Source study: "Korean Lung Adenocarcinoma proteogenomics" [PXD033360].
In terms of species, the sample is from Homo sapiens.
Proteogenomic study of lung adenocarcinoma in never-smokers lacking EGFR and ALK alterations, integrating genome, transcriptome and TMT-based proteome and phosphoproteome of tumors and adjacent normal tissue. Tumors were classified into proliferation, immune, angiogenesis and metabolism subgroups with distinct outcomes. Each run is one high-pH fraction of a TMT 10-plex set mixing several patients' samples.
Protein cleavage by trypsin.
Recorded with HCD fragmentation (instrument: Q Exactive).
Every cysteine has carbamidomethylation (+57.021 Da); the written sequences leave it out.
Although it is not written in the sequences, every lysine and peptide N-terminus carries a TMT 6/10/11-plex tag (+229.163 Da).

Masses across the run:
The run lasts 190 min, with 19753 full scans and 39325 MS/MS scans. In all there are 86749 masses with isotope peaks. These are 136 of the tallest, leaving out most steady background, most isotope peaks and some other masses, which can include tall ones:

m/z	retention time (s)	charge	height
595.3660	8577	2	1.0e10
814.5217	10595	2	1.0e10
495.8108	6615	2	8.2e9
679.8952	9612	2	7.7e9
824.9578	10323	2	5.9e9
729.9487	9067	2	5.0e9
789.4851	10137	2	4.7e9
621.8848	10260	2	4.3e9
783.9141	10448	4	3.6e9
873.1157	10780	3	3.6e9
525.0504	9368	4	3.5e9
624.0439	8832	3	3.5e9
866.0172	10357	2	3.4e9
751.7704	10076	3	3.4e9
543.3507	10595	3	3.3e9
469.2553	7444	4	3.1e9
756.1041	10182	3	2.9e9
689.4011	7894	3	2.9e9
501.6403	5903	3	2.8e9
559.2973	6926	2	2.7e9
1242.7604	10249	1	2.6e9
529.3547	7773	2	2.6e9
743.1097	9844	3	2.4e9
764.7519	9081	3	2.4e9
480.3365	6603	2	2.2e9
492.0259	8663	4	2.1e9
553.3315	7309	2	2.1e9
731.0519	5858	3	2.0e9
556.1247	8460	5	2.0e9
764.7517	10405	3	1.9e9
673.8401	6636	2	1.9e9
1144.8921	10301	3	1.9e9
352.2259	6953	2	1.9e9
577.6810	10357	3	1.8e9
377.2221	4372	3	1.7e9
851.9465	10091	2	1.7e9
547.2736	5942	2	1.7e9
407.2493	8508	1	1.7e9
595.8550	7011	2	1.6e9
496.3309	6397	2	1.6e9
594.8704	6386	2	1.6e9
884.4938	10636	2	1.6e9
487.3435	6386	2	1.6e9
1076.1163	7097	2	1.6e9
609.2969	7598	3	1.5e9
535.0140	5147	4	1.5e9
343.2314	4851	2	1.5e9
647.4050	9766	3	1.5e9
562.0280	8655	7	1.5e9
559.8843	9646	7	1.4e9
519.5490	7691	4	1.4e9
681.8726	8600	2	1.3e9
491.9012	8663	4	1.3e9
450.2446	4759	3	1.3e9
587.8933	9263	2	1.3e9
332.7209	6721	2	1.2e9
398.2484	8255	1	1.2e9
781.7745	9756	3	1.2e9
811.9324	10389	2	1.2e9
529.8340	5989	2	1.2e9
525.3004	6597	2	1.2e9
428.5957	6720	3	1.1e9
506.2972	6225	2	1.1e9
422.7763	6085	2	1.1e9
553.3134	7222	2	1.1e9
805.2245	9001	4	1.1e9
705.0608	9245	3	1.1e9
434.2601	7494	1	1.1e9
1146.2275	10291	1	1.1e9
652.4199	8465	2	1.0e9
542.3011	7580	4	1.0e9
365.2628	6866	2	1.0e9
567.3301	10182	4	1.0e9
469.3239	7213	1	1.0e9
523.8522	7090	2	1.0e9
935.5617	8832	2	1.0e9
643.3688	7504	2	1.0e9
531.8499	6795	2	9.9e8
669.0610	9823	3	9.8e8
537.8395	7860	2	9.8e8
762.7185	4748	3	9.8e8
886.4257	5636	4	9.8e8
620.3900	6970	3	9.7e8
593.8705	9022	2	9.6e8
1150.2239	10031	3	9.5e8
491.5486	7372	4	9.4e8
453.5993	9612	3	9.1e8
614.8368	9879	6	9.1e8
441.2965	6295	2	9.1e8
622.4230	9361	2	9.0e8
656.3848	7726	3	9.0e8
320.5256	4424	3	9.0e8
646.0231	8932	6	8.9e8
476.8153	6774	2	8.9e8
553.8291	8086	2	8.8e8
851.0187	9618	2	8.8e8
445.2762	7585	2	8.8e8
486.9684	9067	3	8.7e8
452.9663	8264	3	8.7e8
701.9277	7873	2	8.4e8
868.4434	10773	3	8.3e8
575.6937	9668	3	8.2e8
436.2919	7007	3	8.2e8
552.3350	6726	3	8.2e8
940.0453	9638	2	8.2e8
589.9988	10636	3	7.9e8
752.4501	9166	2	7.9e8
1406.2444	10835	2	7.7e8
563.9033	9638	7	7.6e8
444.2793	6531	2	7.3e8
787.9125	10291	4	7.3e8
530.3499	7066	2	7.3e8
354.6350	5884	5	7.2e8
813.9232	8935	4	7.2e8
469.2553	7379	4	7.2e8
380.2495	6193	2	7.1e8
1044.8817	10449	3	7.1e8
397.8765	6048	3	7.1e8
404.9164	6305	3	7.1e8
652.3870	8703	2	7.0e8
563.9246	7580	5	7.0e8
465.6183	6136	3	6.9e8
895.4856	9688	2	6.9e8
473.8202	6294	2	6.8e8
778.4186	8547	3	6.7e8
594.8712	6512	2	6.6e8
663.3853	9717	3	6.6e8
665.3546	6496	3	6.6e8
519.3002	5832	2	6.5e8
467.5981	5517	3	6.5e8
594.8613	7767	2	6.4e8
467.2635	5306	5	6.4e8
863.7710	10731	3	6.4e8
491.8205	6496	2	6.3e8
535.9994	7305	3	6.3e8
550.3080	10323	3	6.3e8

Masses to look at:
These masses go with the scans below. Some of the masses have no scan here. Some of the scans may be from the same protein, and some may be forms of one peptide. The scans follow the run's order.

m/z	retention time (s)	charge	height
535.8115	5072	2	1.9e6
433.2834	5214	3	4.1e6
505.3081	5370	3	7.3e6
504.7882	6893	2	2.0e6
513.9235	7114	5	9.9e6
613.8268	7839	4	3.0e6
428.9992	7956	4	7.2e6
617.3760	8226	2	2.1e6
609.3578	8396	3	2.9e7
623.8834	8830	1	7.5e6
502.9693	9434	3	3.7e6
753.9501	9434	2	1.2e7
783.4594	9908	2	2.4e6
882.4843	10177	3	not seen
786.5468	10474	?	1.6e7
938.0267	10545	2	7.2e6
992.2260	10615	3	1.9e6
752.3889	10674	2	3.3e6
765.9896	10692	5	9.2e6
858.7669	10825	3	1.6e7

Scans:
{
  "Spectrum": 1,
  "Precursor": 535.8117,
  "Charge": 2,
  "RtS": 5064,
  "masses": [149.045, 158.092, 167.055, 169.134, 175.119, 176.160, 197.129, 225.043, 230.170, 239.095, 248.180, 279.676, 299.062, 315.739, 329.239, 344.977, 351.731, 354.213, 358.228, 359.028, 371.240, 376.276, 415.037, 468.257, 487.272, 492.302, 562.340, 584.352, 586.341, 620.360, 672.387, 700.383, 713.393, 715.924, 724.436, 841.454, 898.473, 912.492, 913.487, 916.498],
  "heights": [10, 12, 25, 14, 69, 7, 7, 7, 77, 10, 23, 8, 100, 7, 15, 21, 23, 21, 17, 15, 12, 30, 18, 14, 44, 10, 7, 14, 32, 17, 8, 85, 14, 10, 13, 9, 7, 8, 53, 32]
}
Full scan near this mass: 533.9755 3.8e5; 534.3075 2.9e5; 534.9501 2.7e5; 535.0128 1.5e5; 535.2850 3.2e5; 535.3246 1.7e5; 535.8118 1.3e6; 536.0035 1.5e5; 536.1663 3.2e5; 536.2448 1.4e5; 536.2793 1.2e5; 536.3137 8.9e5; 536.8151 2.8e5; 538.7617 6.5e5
Fragment matches: 158.092 (y1-NH3) | 175.119 (y1) | 230.170 (intact tag) | 354.213 (y3-NH3) | 358.228 (b1) | 371.240 (y3) | 468.257 (y4-NH3) | 487.272 (b2) | 584.352 (y5) | 586.341 (b3) | 672.387 (a4) | 700.383 (b4) | 713.393 (y6)
Assignment: QEVNPVR (prob. 99%)
From: Versican core protein (VCAN, P13611)

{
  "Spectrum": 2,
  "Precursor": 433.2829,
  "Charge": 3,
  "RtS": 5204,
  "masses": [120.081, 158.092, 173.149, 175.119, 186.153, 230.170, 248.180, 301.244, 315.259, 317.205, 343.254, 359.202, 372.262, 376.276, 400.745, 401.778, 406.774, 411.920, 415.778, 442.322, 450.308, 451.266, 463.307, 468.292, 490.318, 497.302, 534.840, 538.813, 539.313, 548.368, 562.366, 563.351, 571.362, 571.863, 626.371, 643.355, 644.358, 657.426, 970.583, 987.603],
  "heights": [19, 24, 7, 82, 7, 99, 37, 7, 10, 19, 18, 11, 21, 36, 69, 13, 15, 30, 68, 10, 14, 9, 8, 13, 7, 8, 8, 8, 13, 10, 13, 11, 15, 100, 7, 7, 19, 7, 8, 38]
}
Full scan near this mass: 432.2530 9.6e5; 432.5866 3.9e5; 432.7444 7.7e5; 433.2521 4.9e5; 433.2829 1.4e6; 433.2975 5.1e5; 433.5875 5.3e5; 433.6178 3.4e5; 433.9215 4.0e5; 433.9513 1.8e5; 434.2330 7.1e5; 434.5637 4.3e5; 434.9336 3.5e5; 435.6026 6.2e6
Fragment matches: 158.092 (y1-NH3) | 175.119 (y1) | 230.170 (intact tag) | 301.244 (a1) | 372.262 (b3(2+)) | 406.774 (b4-H2O(2+)) | 415.778 (b4(2+)) | 451.266 (y4-NH3) | 468.292 (y4) | 562.366 (b7(2+))
Assignment: VGKSPPVR (prob. 90%)
From: Versican core protein (VCAN, P13611)

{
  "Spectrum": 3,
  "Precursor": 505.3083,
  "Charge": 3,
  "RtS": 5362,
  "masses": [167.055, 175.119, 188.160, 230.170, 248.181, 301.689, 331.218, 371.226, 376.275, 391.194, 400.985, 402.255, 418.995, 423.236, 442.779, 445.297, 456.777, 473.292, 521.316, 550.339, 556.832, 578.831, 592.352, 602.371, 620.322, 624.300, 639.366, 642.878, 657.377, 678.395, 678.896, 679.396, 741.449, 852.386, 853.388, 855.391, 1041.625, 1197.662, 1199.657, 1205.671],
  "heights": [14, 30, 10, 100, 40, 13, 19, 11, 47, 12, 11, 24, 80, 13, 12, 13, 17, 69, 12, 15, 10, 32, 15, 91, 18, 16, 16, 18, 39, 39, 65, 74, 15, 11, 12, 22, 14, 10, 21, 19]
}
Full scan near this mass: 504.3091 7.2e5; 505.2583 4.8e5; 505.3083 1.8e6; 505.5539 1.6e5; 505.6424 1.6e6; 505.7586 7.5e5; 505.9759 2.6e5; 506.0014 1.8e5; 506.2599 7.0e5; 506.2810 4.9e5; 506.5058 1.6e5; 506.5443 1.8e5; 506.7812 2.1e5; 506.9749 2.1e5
Fragment matches: 230.170 (intact tag) | 301.689 (y3(2+)) | 331.218 (b1) | 371.226 (y4-NH3(2+)) | 376.275 (y1) | 402.255 (b2) | 445.297 (a3) | 456.777 (b7(2+)) | 473.292 (b3) | 521.316 (y7(2+)) | 556.832 (y8(2+)) | 592.352 (y9(2+)) | 602.371 (y3) | 639.366 (b5-H2O) | 657.377 (b5) | 741.449 (y4-NH3) | 1041.625 (y7)
Assignment: TAAPSVRPEK (prob. 99%)
From: Ribosome biogenesis protein BOP1 (BOP1, Q14137)

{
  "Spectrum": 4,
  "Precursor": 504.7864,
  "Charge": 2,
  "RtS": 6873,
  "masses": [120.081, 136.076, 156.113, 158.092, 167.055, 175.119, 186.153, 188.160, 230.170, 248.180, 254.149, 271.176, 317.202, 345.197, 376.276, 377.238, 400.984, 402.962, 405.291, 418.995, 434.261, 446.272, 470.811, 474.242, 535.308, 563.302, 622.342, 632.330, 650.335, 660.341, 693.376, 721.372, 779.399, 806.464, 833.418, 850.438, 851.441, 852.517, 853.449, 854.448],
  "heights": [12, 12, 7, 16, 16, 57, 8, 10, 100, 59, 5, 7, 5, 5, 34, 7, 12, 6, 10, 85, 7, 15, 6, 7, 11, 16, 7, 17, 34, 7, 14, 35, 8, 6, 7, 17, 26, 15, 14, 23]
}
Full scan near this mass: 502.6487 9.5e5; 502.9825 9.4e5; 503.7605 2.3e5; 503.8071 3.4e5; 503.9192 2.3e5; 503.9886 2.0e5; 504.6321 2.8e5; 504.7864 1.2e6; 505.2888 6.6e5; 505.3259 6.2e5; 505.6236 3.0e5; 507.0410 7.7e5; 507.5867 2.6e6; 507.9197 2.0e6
Fragment matches: 120.081 (imm(F)) | 158.092 (y1-NH3) | 175.119 (y1) | 230.170 (intact tag) | 271.176 (y2-NH3) | 377.238 (b1) | 434.261 (b2) | 446.272 (y4) | 535.308 (a3) | 563.302 (b3) | 622.342 (a4) | 632.330 (y6) | 650.335 (b4) | 693.376 (a5) | 721.372 (b5)
Assignment: FGESALR (prob. 98%)
From: BLOC-2 complex member HPS5 (HPS5, Q9UPZ3)

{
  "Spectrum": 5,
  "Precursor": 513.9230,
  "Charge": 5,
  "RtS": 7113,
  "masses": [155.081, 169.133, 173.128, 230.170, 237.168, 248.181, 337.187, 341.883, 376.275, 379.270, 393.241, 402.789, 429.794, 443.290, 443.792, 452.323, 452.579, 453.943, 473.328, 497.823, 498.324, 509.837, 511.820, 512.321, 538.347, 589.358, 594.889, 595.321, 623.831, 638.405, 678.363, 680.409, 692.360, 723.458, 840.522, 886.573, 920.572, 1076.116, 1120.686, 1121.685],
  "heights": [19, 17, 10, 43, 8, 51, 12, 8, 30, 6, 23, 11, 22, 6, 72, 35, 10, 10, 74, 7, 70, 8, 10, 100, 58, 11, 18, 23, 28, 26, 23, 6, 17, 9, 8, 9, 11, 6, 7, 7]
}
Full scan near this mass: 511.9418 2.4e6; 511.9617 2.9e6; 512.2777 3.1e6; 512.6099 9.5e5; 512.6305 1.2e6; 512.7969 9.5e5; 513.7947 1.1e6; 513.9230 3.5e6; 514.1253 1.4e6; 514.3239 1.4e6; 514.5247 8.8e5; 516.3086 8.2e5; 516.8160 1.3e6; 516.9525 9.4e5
Fragment matches: 155.081 (internal PG) | 230.170 (intact tag) | 341.883 (b5(3+)) | 376.275 (y1) | 379.270 (b3(2+)) | 393.241 (b7(3+)) | 402.789 (y3(2+)) | 443.792 (b4(2+)) | 452.323 (y4(2+)) | 509.837 (y5(2+)) | 512.321 (b5(2+)) | 538.347 (y6(2+)) | 589.358 (b7(2+)) | 594.889 (y7(2+)) | 638.405 (y8(2+)) | 680.409 (b9-H2O(2+)) | 723.458 (y10(2+)) | 886.573 (b4) | 1120.686 (b6) | 1121.685 (b6 iso1)
Assignment: IKGEHPGLSIGDVAKK (prob. 99%)
From: High mobility group protein B1 (HMGB1, P09429) (or a close relative)

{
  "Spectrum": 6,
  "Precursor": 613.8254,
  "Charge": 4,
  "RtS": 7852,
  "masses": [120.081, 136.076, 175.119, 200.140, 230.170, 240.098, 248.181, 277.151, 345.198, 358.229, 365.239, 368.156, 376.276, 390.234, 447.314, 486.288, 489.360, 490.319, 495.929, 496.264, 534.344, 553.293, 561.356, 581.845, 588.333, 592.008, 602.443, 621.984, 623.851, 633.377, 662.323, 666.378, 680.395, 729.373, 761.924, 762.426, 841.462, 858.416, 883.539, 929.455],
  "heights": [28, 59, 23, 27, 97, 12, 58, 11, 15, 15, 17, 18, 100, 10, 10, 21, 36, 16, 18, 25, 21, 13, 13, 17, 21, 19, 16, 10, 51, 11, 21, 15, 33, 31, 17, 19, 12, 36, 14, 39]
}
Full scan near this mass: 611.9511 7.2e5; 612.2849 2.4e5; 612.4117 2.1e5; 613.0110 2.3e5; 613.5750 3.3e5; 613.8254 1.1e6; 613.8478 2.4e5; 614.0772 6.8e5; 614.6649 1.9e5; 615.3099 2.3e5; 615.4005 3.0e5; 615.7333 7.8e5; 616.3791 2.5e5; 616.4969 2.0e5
Fragment matches: 136.076 (imm(Y)) | 230.170 (intact tag) | 358.229 (b1) | 376.276 (y1) | 486.288 (b2) | 588.333 (y8(2+)) | 623.851 (y9(2+)) | 633.377 (y3) | 680.395 (y10(2+)) | 729.373 (b4) | 761.924 (y11(2+)) | 762.426 (y11(2+) iso1) | 858.416 (b5) | 929.455 (b6)
Assignment: QQQDEAYLASLRADQEK picked at isotope +1 (prob. 99%)
From: FAS-associated factor 2 (FAF2, Q96CS3)

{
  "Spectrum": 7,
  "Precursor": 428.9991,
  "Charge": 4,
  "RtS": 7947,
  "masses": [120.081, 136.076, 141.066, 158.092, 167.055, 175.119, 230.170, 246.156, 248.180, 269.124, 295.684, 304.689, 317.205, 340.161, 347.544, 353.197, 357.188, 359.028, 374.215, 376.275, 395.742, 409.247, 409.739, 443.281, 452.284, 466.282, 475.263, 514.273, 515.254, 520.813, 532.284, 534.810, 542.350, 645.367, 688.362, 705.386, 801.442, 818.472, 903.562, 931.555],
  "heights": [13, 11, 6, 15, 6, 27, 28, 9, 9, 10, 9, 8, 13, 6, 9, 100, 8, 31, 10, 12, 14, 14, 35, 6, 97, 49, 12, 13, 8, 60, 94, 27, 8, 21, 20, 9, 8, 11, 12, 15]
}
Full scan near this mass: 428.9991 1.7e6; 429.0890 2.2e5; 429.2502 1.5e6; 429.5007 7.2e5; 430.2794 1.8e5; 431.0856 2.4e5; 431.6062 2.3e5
Fragment matches: 120.081 (imm(F)) | 158.092 (y1-NH3) | 175.119 (y1) | 230.170 (intact tag) | 246.156 (y2) | 295.684 (b3(2+)) | 353.197 (b4(2+)) | 357.188 (y3-NH3) | 374.215 (y3) | 409.739 (b5(2+)) | 466.282 (b6(2+)) | 475.263 (y4) | 514.273 (y5-H2O) | 515.254 (y5-NH3) | 532.284 (y5) | 534.810 (b7(2+)) | 645.367 (y6) | 688.362 (b4-NH3) | 705.386 (b4) | 801.442 (b5-NH3) | 818.472 (b5) | 903.562 (a6) | 931.555 (b6)
Assignment: GFRDLLHIGTQAR (prob. 99%)
From: 5-oxoprolinase (OPLAH, O14841)

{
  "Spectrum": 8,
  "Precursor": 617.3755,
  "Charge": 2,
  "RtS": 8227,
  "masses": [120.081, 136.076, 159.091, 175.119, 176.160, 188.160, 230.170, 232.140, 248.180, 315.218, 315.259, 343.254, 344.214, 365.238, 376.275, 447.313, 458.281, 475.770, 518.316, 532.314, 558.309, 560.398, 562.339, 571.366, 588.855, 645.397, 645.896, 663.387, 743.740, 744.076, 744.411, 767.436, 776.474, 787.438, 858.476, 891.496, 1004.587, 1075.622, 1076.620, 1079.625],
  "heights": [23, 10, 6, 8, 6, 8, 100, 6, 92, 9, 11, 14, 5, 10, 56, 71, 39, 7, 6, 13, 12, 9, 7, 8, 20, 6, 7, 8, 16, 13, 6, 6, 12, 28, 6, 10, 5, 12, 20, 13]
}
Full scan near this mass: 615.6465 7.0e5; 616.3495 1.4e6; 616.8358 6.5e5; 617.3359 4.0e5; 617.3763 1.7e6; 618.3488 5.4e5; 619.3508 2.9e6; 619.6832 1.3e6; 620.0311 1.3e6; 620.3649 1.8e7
Fragment matches: 230.170 (intact tag) | 315.259 (a1) | 343.254 (b1) | 376.275 (y1) | 447.313 (y2) | 458.281 (b2) | 562.339 (y3) | 571.366 (b3) | 663.387 (y4) | 776.474 (y5) | 787.438 (b5) | 858.476 (b6) | 891.496 (y6)
Assignment: LDLTDAK (prob. 99%)
From: AT-rich interactive domain-containing protein 4B (ARID4B, Q4LE39)

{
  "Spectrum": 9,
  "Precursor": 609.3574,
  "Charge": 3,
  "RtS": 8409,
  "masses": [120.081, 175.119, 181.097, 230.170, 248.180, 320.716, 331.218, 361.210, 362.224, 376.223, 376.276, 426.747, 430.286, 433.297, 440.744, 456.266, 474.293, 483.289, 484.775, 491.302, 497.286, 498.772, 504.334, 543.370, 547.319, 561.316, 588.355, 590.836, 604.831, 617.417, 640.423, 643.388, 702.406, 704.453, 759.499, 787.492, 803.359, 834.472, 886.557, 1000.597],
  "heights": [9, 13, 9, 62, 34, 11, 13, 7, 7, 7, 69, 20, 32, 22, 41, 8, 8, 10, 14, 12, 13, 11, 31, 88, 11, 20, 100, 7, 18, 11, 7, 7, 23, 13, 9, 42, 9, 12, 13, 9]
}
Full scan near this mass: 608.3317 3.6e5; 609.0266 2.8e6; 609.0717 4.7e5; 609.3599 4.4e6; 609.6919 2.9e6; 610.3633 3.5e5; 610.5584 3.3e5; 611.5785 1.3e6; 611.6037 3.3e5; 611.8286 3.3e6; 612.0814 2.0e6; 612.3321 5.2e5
Fragment matches: 120.081 (imm(F)) | 230.170 (intact tag) | 331.218 (b1) | 376.276 (y1) | 430.286 (b2) | 491.302 (y2) | 543.370 (b3) | 588.355 (y3) | 640.423 (b4) | 759.499 (a5) | 787.492 (b5) | 886.557 (b6) | 1000.597 (b7)
Assignment: TVLPFVNTHPDK (prob. 99%)
From: Integrin beta-2 (ITGB2, P05107)

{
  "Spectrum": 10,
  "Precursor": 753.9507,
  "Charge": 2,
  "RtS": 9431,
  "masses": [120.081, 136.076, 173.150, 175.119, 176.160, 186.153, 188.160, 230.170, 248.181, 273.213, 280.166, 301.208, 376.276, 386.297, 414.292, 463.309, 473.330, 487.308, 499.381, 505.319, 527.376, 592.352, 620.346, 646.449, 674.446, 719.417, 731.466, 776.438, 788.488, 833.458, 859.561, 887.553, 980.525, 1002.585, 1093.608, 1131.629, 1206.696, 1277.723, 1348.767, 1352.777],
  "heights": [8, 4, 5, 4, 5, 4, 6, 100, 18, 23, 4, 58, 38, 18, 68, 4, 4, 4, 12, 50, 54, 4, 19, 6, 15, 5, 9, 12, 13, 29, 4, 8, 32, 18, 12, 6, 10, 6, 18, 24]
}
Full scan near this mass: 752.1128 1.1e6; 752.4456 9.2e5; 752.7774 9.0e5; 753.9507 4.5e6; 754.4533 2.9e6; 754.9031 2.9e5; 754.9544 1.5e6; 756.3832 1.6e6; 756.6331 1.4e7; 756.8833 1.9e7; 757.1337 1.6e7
Fragment matches: 230.170 (intact tag) | 273.213 (a1) | 301.208 (b1) | 376.276 (y1) | 386.297 (a2) | 414.292 (b2) | 487.308 (y2-H2O) | 499.381 (a3) | 505.319 (y2) | 527.376 (b3) | 980.525 (y6) | 1002.585 (b7) | 1093.608 (y7) | 1131.629 (b8) | 1206.696 (y8)
Assignment: ALIQSM[Oxidation]LEK (prob. 98%)
From: BLOC-2 complex member HPS5 (HPS5, Q9UPZ3)

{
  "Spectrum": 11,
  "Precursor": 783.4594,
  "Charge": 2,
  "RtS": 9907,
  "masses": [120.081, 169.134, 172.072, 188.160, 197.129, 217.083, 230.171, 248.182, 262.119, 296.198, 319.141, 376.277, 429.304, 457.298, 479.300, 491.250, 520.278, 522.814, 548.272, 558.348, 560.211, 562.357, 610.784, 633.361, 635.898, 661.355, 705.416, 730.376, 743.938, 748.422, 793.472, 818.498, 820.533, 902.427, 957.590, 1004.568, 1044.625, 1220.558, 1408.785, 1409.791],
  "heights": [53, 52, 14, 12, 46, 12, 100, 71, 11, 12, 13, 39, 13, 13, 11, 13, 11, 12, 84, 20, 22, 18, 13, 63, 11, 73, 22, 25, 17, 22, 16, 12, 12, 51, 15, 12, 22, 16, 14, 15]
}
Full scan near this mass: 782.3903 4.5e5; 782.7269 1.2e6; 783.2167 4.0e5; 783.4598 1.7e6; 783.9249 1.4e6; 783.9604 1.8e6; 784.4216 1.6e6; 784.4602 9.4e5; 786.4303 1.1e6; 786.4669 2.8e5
Fragment matches: 120.081 (imm(F)) | 230.171 (intact tag) | 376.277 (y1) | 429.304 (a3) | 457.298 (b3) | 558.348 (b4) | 562.357 (y2) | 705.416 (b5) | 748.422 (y4) | 818.498 (b6) | 1004.568 (b8)
Assignment: GGLTFIGEWK (prob. 99%)
From: Mannosyl-oligosaccharide 1,2-alpha-mannosidase IB (MAN1A2, O60476)

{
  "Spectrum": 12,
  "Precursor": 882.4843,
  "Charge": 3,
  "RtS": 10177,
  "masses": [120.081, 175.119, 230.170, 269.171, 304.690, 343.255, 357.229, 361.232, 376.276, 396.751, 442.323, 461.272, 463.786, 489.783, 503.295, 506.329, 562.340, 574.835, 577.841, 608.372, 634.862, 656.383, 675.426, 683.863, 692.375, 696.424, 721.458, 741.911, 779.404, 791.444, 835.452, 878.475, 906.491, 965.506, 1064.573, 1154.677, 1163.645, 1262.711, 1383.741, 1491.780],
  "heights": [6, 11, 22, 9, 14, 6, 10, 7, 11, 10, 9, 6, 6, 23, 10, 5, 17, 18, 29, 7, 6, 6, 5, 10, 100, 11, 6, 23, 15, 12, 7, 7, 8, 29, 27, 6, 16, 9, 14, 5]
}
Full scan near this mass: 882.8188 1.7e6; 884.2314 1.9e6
Fragment matches: 120.081 (imm(F)) | 175.119 (y1) | 230.170 (intact tag) | 357.229 (b4(2+)) | 442.323 (b2) | 463.786 (b6(2+)) | 503.295 (y4) | 577.841 (b8(2+)) | 634.862 (b9(2+)) | 683.863 (b10-NH3(2+)) | 692.375 (b10(2+)) | 696.424 (b4-NH3) | 741.911 (b11(2+)) | 779.404 (y6) | 791.444 (b12(2+)) | 878.475 (y7) | 965.506 (y8) | 1064.573 (y9) | 1154.677 (b8) | 1163.645 (y10) | 1262.711 (y11) | 1383.741 (b10) | 1491.780 (y13)
Assignment: VLRDVNLDNDVVVSVFETNIR (prob. 99%)
From: ER degradation-enhancing alpha-mannosidase-like protein 3 (EDEM3, Q9BZQ6)

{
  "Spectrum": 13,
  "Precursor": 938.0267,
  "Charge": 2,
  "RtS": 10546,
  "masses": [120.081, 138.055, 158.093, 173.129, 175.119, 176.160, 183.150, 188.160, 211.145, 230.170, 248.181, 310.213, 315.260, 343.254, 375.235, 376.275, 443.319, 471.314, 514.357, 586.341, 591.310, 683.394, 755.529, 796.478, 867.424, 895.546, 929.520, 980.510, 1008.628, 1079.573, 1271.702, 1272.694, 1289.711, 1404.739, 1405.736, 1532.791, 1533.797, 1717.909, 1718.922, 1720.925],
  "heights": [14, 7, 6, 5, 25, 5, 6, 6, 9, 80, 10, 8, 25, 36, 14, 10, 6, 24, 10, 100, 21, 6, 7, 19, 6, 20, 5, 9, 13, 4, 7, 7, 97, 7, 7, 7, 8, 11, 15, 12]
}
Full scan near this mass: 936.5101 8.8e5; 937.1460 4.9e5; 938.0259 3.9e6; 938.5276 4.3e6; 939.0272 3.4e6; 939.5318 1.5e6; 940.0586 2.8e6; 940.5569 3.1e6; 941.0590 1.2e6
Fragment matches: 120.081 (imm(F)) | 158.093 (y1-NH3) | 175.119 (y1) | 183.150 (internal PL-CO) | 211.145 (internal PL) | 230.170 (intact tag) | 310.213 (internal PLV) | 315.260 (a1) | 343.254 (b1) | 375.235 (y3) | 443.319 (a2) | 471.314 (b2) | 586.341 (b3) | 591.310 (y5) | 683.394 (b4) | 796.478 (b5) | 867.424 (y7) | 895.546 (b6) | 929.520 (precursor-NH3(2+)) | 980.510 (y8) | 1008.628 (b7) | 1079.573 (y9) | 1271.702 (y11-H2O) | 1272.694 (y11-NH3) | 1289.711 (y11) | 1404.739 (y12) | 1405.736 (y12 iso1) | 1532.791 (y13) | 1533.797 (y13 iso1)
Assignment: LQDPLVLFESESLR (prob. 99%)
From: BLOC-2 complex member HPS5 (HPS5, Q9UPZ3)

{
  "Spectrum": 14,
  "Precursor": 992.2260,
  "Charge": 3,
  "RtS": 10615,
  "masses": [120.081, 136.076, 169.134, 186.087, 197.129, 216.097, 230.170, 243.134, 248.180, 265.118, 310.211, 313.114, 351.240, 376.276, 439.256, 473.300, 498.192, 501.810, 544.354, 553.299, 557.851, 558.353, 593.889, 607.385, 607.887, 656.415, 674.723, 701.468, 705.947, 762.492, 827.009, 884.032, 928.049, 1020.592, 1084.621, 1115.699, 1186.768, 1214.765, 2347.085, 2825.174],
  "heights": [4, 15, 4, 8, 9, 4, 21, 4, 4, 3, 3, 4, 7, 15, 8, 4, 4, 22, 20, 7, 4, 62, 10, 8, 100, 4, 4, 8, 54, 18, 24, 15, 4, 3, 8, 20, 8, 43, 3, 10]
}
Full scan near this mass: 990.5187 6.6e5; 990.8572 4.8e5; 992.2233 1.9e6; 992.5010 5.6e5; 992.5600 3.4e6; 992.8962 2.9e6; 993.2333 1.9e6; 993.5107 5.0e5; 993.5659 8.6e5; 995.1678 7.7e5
Fragment matches: 120.081 (imm(F)) | 136.076 (imm(Y)) | 169.134 (internal VP-CO) | 186.087 (internal QG) | 197.129 (internal VP) | 216.097 (internal SQ) | 230.170 (intact tag) | 243.134 (internal LE) | 310.211 (internal LVP) | 351.240 (b2(2+)) | 439.256 (internal PVLE) | 473.300 (b4(2+)) | 501.810 (b5(2+)) | 553.299 (internal PVLEN) | 558.353 (b6(2+)) | 607.887 (b7(2+)) | 656.415 (b8(2+)) | 701.468 (b2) | 705.947 (b9(2+)) | 762.492 (b10(2+)) | 827.009 (b11(2+)) | 884.032 (b12(2+)) | 1115.699 (b6) | 1186.768 (a7) | 1214.765 (b7)
Assignment: KNPFGLVPVLENSQGQLIYESAI (prob. 90%)
From: Glutathione S-transferase omega-1 (GSTO1, P78417)

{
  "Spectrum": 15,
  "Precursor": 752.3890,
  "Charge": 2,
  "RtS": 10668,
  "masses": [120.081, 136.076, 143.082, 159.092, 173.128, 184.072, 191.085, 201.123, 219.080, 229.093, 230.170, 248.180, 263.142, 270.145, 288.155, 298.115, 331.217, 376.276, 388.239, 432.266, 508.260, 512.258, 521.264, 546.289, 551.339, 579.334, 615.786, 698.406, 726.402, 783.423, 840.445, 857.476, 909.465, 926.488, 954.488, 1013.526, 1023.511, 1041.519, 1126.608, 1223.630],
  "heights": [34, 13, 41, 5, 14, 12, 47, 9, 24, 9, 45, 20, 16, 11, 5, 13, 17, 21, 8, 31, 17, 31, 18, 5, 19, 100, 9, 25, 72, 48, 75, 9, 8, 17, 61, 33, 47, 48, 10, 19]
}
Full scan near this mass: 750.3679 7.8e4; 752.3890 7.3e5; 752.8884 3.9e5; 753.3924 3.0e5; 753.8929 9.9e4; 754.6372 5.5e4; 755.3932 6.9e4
Fragment matches: 120.081 (imm(F)) | 173.128 (internal SI-CO) | 191.085 (internal SM-CO) | 201.123 (internal SI) | 219.080 (internal SM) | 229.093 (internal GGN) | 230.170 (intact tag) | 263.142 (y2) | 270.145 (internal SIS-H2O) | 288.155 (internal SIS) | 331.217 (b1) | 432.266 (b2) | 551.339 (a3) | 579.334 (b3) | 698.406 (a4) | 726.402 (b4) | 783.423 (b5) | 840.445 (b6) | 926.488 (a7) | 954.488 (b7) | 1013.526 (a8) | 1023.511 (b8-H2O) | 1041.519 (b8) | 1223.630 (b10-H2O)
Assignment: TTFFGGNSISMI (prob. 99%)
From: Glutathione S-transferase omega-1 (GSTO1, P78417)

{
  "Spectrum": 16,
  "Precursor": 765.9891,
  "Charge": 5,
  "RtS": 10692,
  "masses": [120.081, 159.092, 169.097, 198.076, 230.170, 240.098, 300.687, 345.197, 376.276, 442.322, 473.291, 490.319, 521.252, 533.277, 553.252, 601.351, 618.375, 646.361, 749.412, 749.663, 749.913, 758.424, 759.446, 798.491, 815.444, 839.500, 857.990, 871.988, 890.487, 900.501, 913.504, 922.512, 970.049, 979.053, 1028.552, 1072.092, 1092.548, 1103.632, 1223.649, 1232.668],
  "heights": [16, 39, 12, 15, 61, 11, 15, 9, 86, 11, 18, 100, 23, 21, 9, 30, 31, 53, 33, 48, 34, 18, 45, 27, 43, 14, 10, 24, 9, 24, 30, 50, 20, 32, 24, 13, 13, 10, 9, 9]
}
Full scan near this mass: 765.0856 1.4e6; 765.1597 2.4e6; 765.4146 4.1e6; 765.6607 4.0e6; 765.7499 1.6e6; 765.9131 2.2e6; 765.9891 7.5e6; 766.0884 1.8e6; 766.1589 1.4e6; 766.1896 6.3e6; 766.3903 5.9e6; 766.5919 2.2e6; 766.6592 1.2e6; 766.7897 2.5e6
Fragment matches: 159.092 (imm(W)) | 230.170 (intact tag) | 345.197 (b1) | 376.276 (y1) | 473.291 (y2-NH3) | 490.319 (y2) | 533.277 (b3) | 601.351 (y3-NH3) | 618.375 (y3) | 646.361 (b4) | 749.412 (b11-H2O(2+)) | 749.913 (b11-NH3(2+)) | 758.424 (b11(2+)) | 759.446 (b5) | 815.444 (b12(2+)) | 871.988 (b13(2+)) | 890.487 (b6) | 913.504 (b14-H2O(2+)) | 922.512 (b14(2+)) | 970.049 (b15-H2O(2+)) | 979.053 (b15(2+)) | 1072.092 (b16(2+)) | 1223.649 (b19(2+))
Assignment: DSTLIMQLLRDNLTLWTSDM[Oxidation]QGDGEEQNK (prob. 99%)
From: 14-3-3 protein epsilon (YWHAE, P62258)

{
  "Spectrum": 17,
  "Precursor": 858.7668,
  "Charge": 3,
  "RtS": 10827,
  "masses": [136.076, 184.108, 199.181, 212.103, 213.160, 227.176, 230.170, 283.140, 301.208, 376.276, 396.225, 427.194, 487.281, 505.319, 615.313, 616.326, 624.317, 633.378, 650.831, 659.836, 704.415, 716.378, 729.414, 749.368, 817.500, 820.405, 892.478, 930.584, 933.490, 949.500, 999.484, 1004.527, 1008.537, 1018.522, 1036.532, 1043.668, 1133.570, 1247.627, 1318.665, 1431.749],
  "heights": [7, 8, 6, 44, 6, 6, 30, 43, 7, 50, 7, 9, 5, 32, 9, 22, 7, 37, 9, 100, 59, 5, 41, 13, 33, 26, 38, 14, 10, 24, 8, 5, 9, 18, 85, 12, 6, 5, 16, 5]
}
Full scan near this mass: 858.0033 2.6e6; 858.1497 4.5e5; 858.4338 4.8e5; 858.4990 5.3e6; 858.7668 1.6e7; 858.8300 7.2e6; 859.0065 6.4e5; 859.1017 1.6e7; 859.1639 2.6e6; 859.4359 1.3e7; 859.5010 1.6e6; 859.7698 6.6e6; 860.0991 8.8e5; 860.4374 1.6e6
Fragment matches: 136.076 (imm(Y)) | 230.170 (intact tag) | 301.208 (b1) | 376.276 (y1) | 616.326 (b4-H2O) | 749.368 (b5) | 820.405 (b6) | 933.490 (b7) | 999.484 (y6) | 1004.527 (b8) | 1133.570 (b9)
Assignment: AAFDDAIAELDTLSEES[Formyl]YK (prob. 20%); alternatively AAFDDAIAELDTLS[Formyl]EESYK (prob. 15%)
From: 14-3-3 protein epsilon (YWHAE, P62258), if the peptide is right

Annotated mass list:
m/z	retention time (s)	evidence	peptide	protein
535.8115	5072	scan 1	QEVNPVR	VCAN
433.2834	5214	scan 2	VGKSPPVR	VCAN
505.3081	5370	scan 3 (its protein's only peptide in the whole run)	TAAPSVRPEK	BOP1 (rests on one peptide)
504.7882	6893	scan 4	FGESALR	HPS5
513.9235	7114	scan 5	IKGEHPGLSIGDVAKK	HMGB1 (or a close relative)
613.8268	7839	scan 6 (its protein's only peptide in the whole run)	QQQDEAYLASLRADQEK picked at isotope +1	FAF2 (rests on one peptide)
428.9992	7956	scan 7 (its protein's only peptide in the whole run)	GFRDLLHIGTQAR	OPLAH (rests on one peptide)
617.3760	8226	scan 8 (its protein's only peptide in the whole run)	LDLTDAK	ARID4B (rests on one peptide)
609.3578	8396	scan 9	TVLPFVNTHPDK	ITGB2
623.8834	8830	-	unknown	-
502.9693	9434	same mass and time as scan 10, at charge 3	ALIQSM[Oxidation]LEK	HPS5
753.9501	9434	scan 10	ALIQSM[Oxidation]LEK	HPS5
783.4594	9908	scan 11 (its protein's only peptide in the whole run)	GGLTFIGEWK	MAN1A2 (rests on one peptide)
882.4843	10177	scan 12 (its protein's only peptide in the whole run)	VLRDVNLDNDVVVSVFETNIR	EDEM3 (rests on one peptide)
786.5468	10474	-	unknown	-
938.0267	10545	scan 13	LQDPLVLFESESLR	HPS5
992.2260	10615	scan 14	KNPFGLVPVLENSQGQLIYESAI	GSTO1
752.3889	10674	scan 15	TTFFGGNSISMI	GSTO1
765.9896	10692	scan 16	DSTLIMQLLRDNLTLWTSDM[Oxidation]QGDGEEQNK	YWHAE
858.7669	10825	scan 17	AAFDDAIAELDTLSEES[Formyl]YK (only a guess)	YWHAE, if the peptide is right

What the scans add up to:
- Scans 1 and 2: 2 peptides of Versican core protein (VCAN, P13611). These scans cover residues 26-33 and 2101-2107 of its 3396 residues.
- Scans 4, 10 and 13: 3 peptides of BLOC-2 complex member HPS5 (HPS5, Q9UPZ3). These scans cover residues 624-637, 859-865 and 1111-1119 of its 1129 residues.
- Scans 14 and 15: 2 peptides of Glutathione S-transferase omega-1 (GSTO1, P78417). These scans cover residues 66-88 and 162-173 of its 241 residues.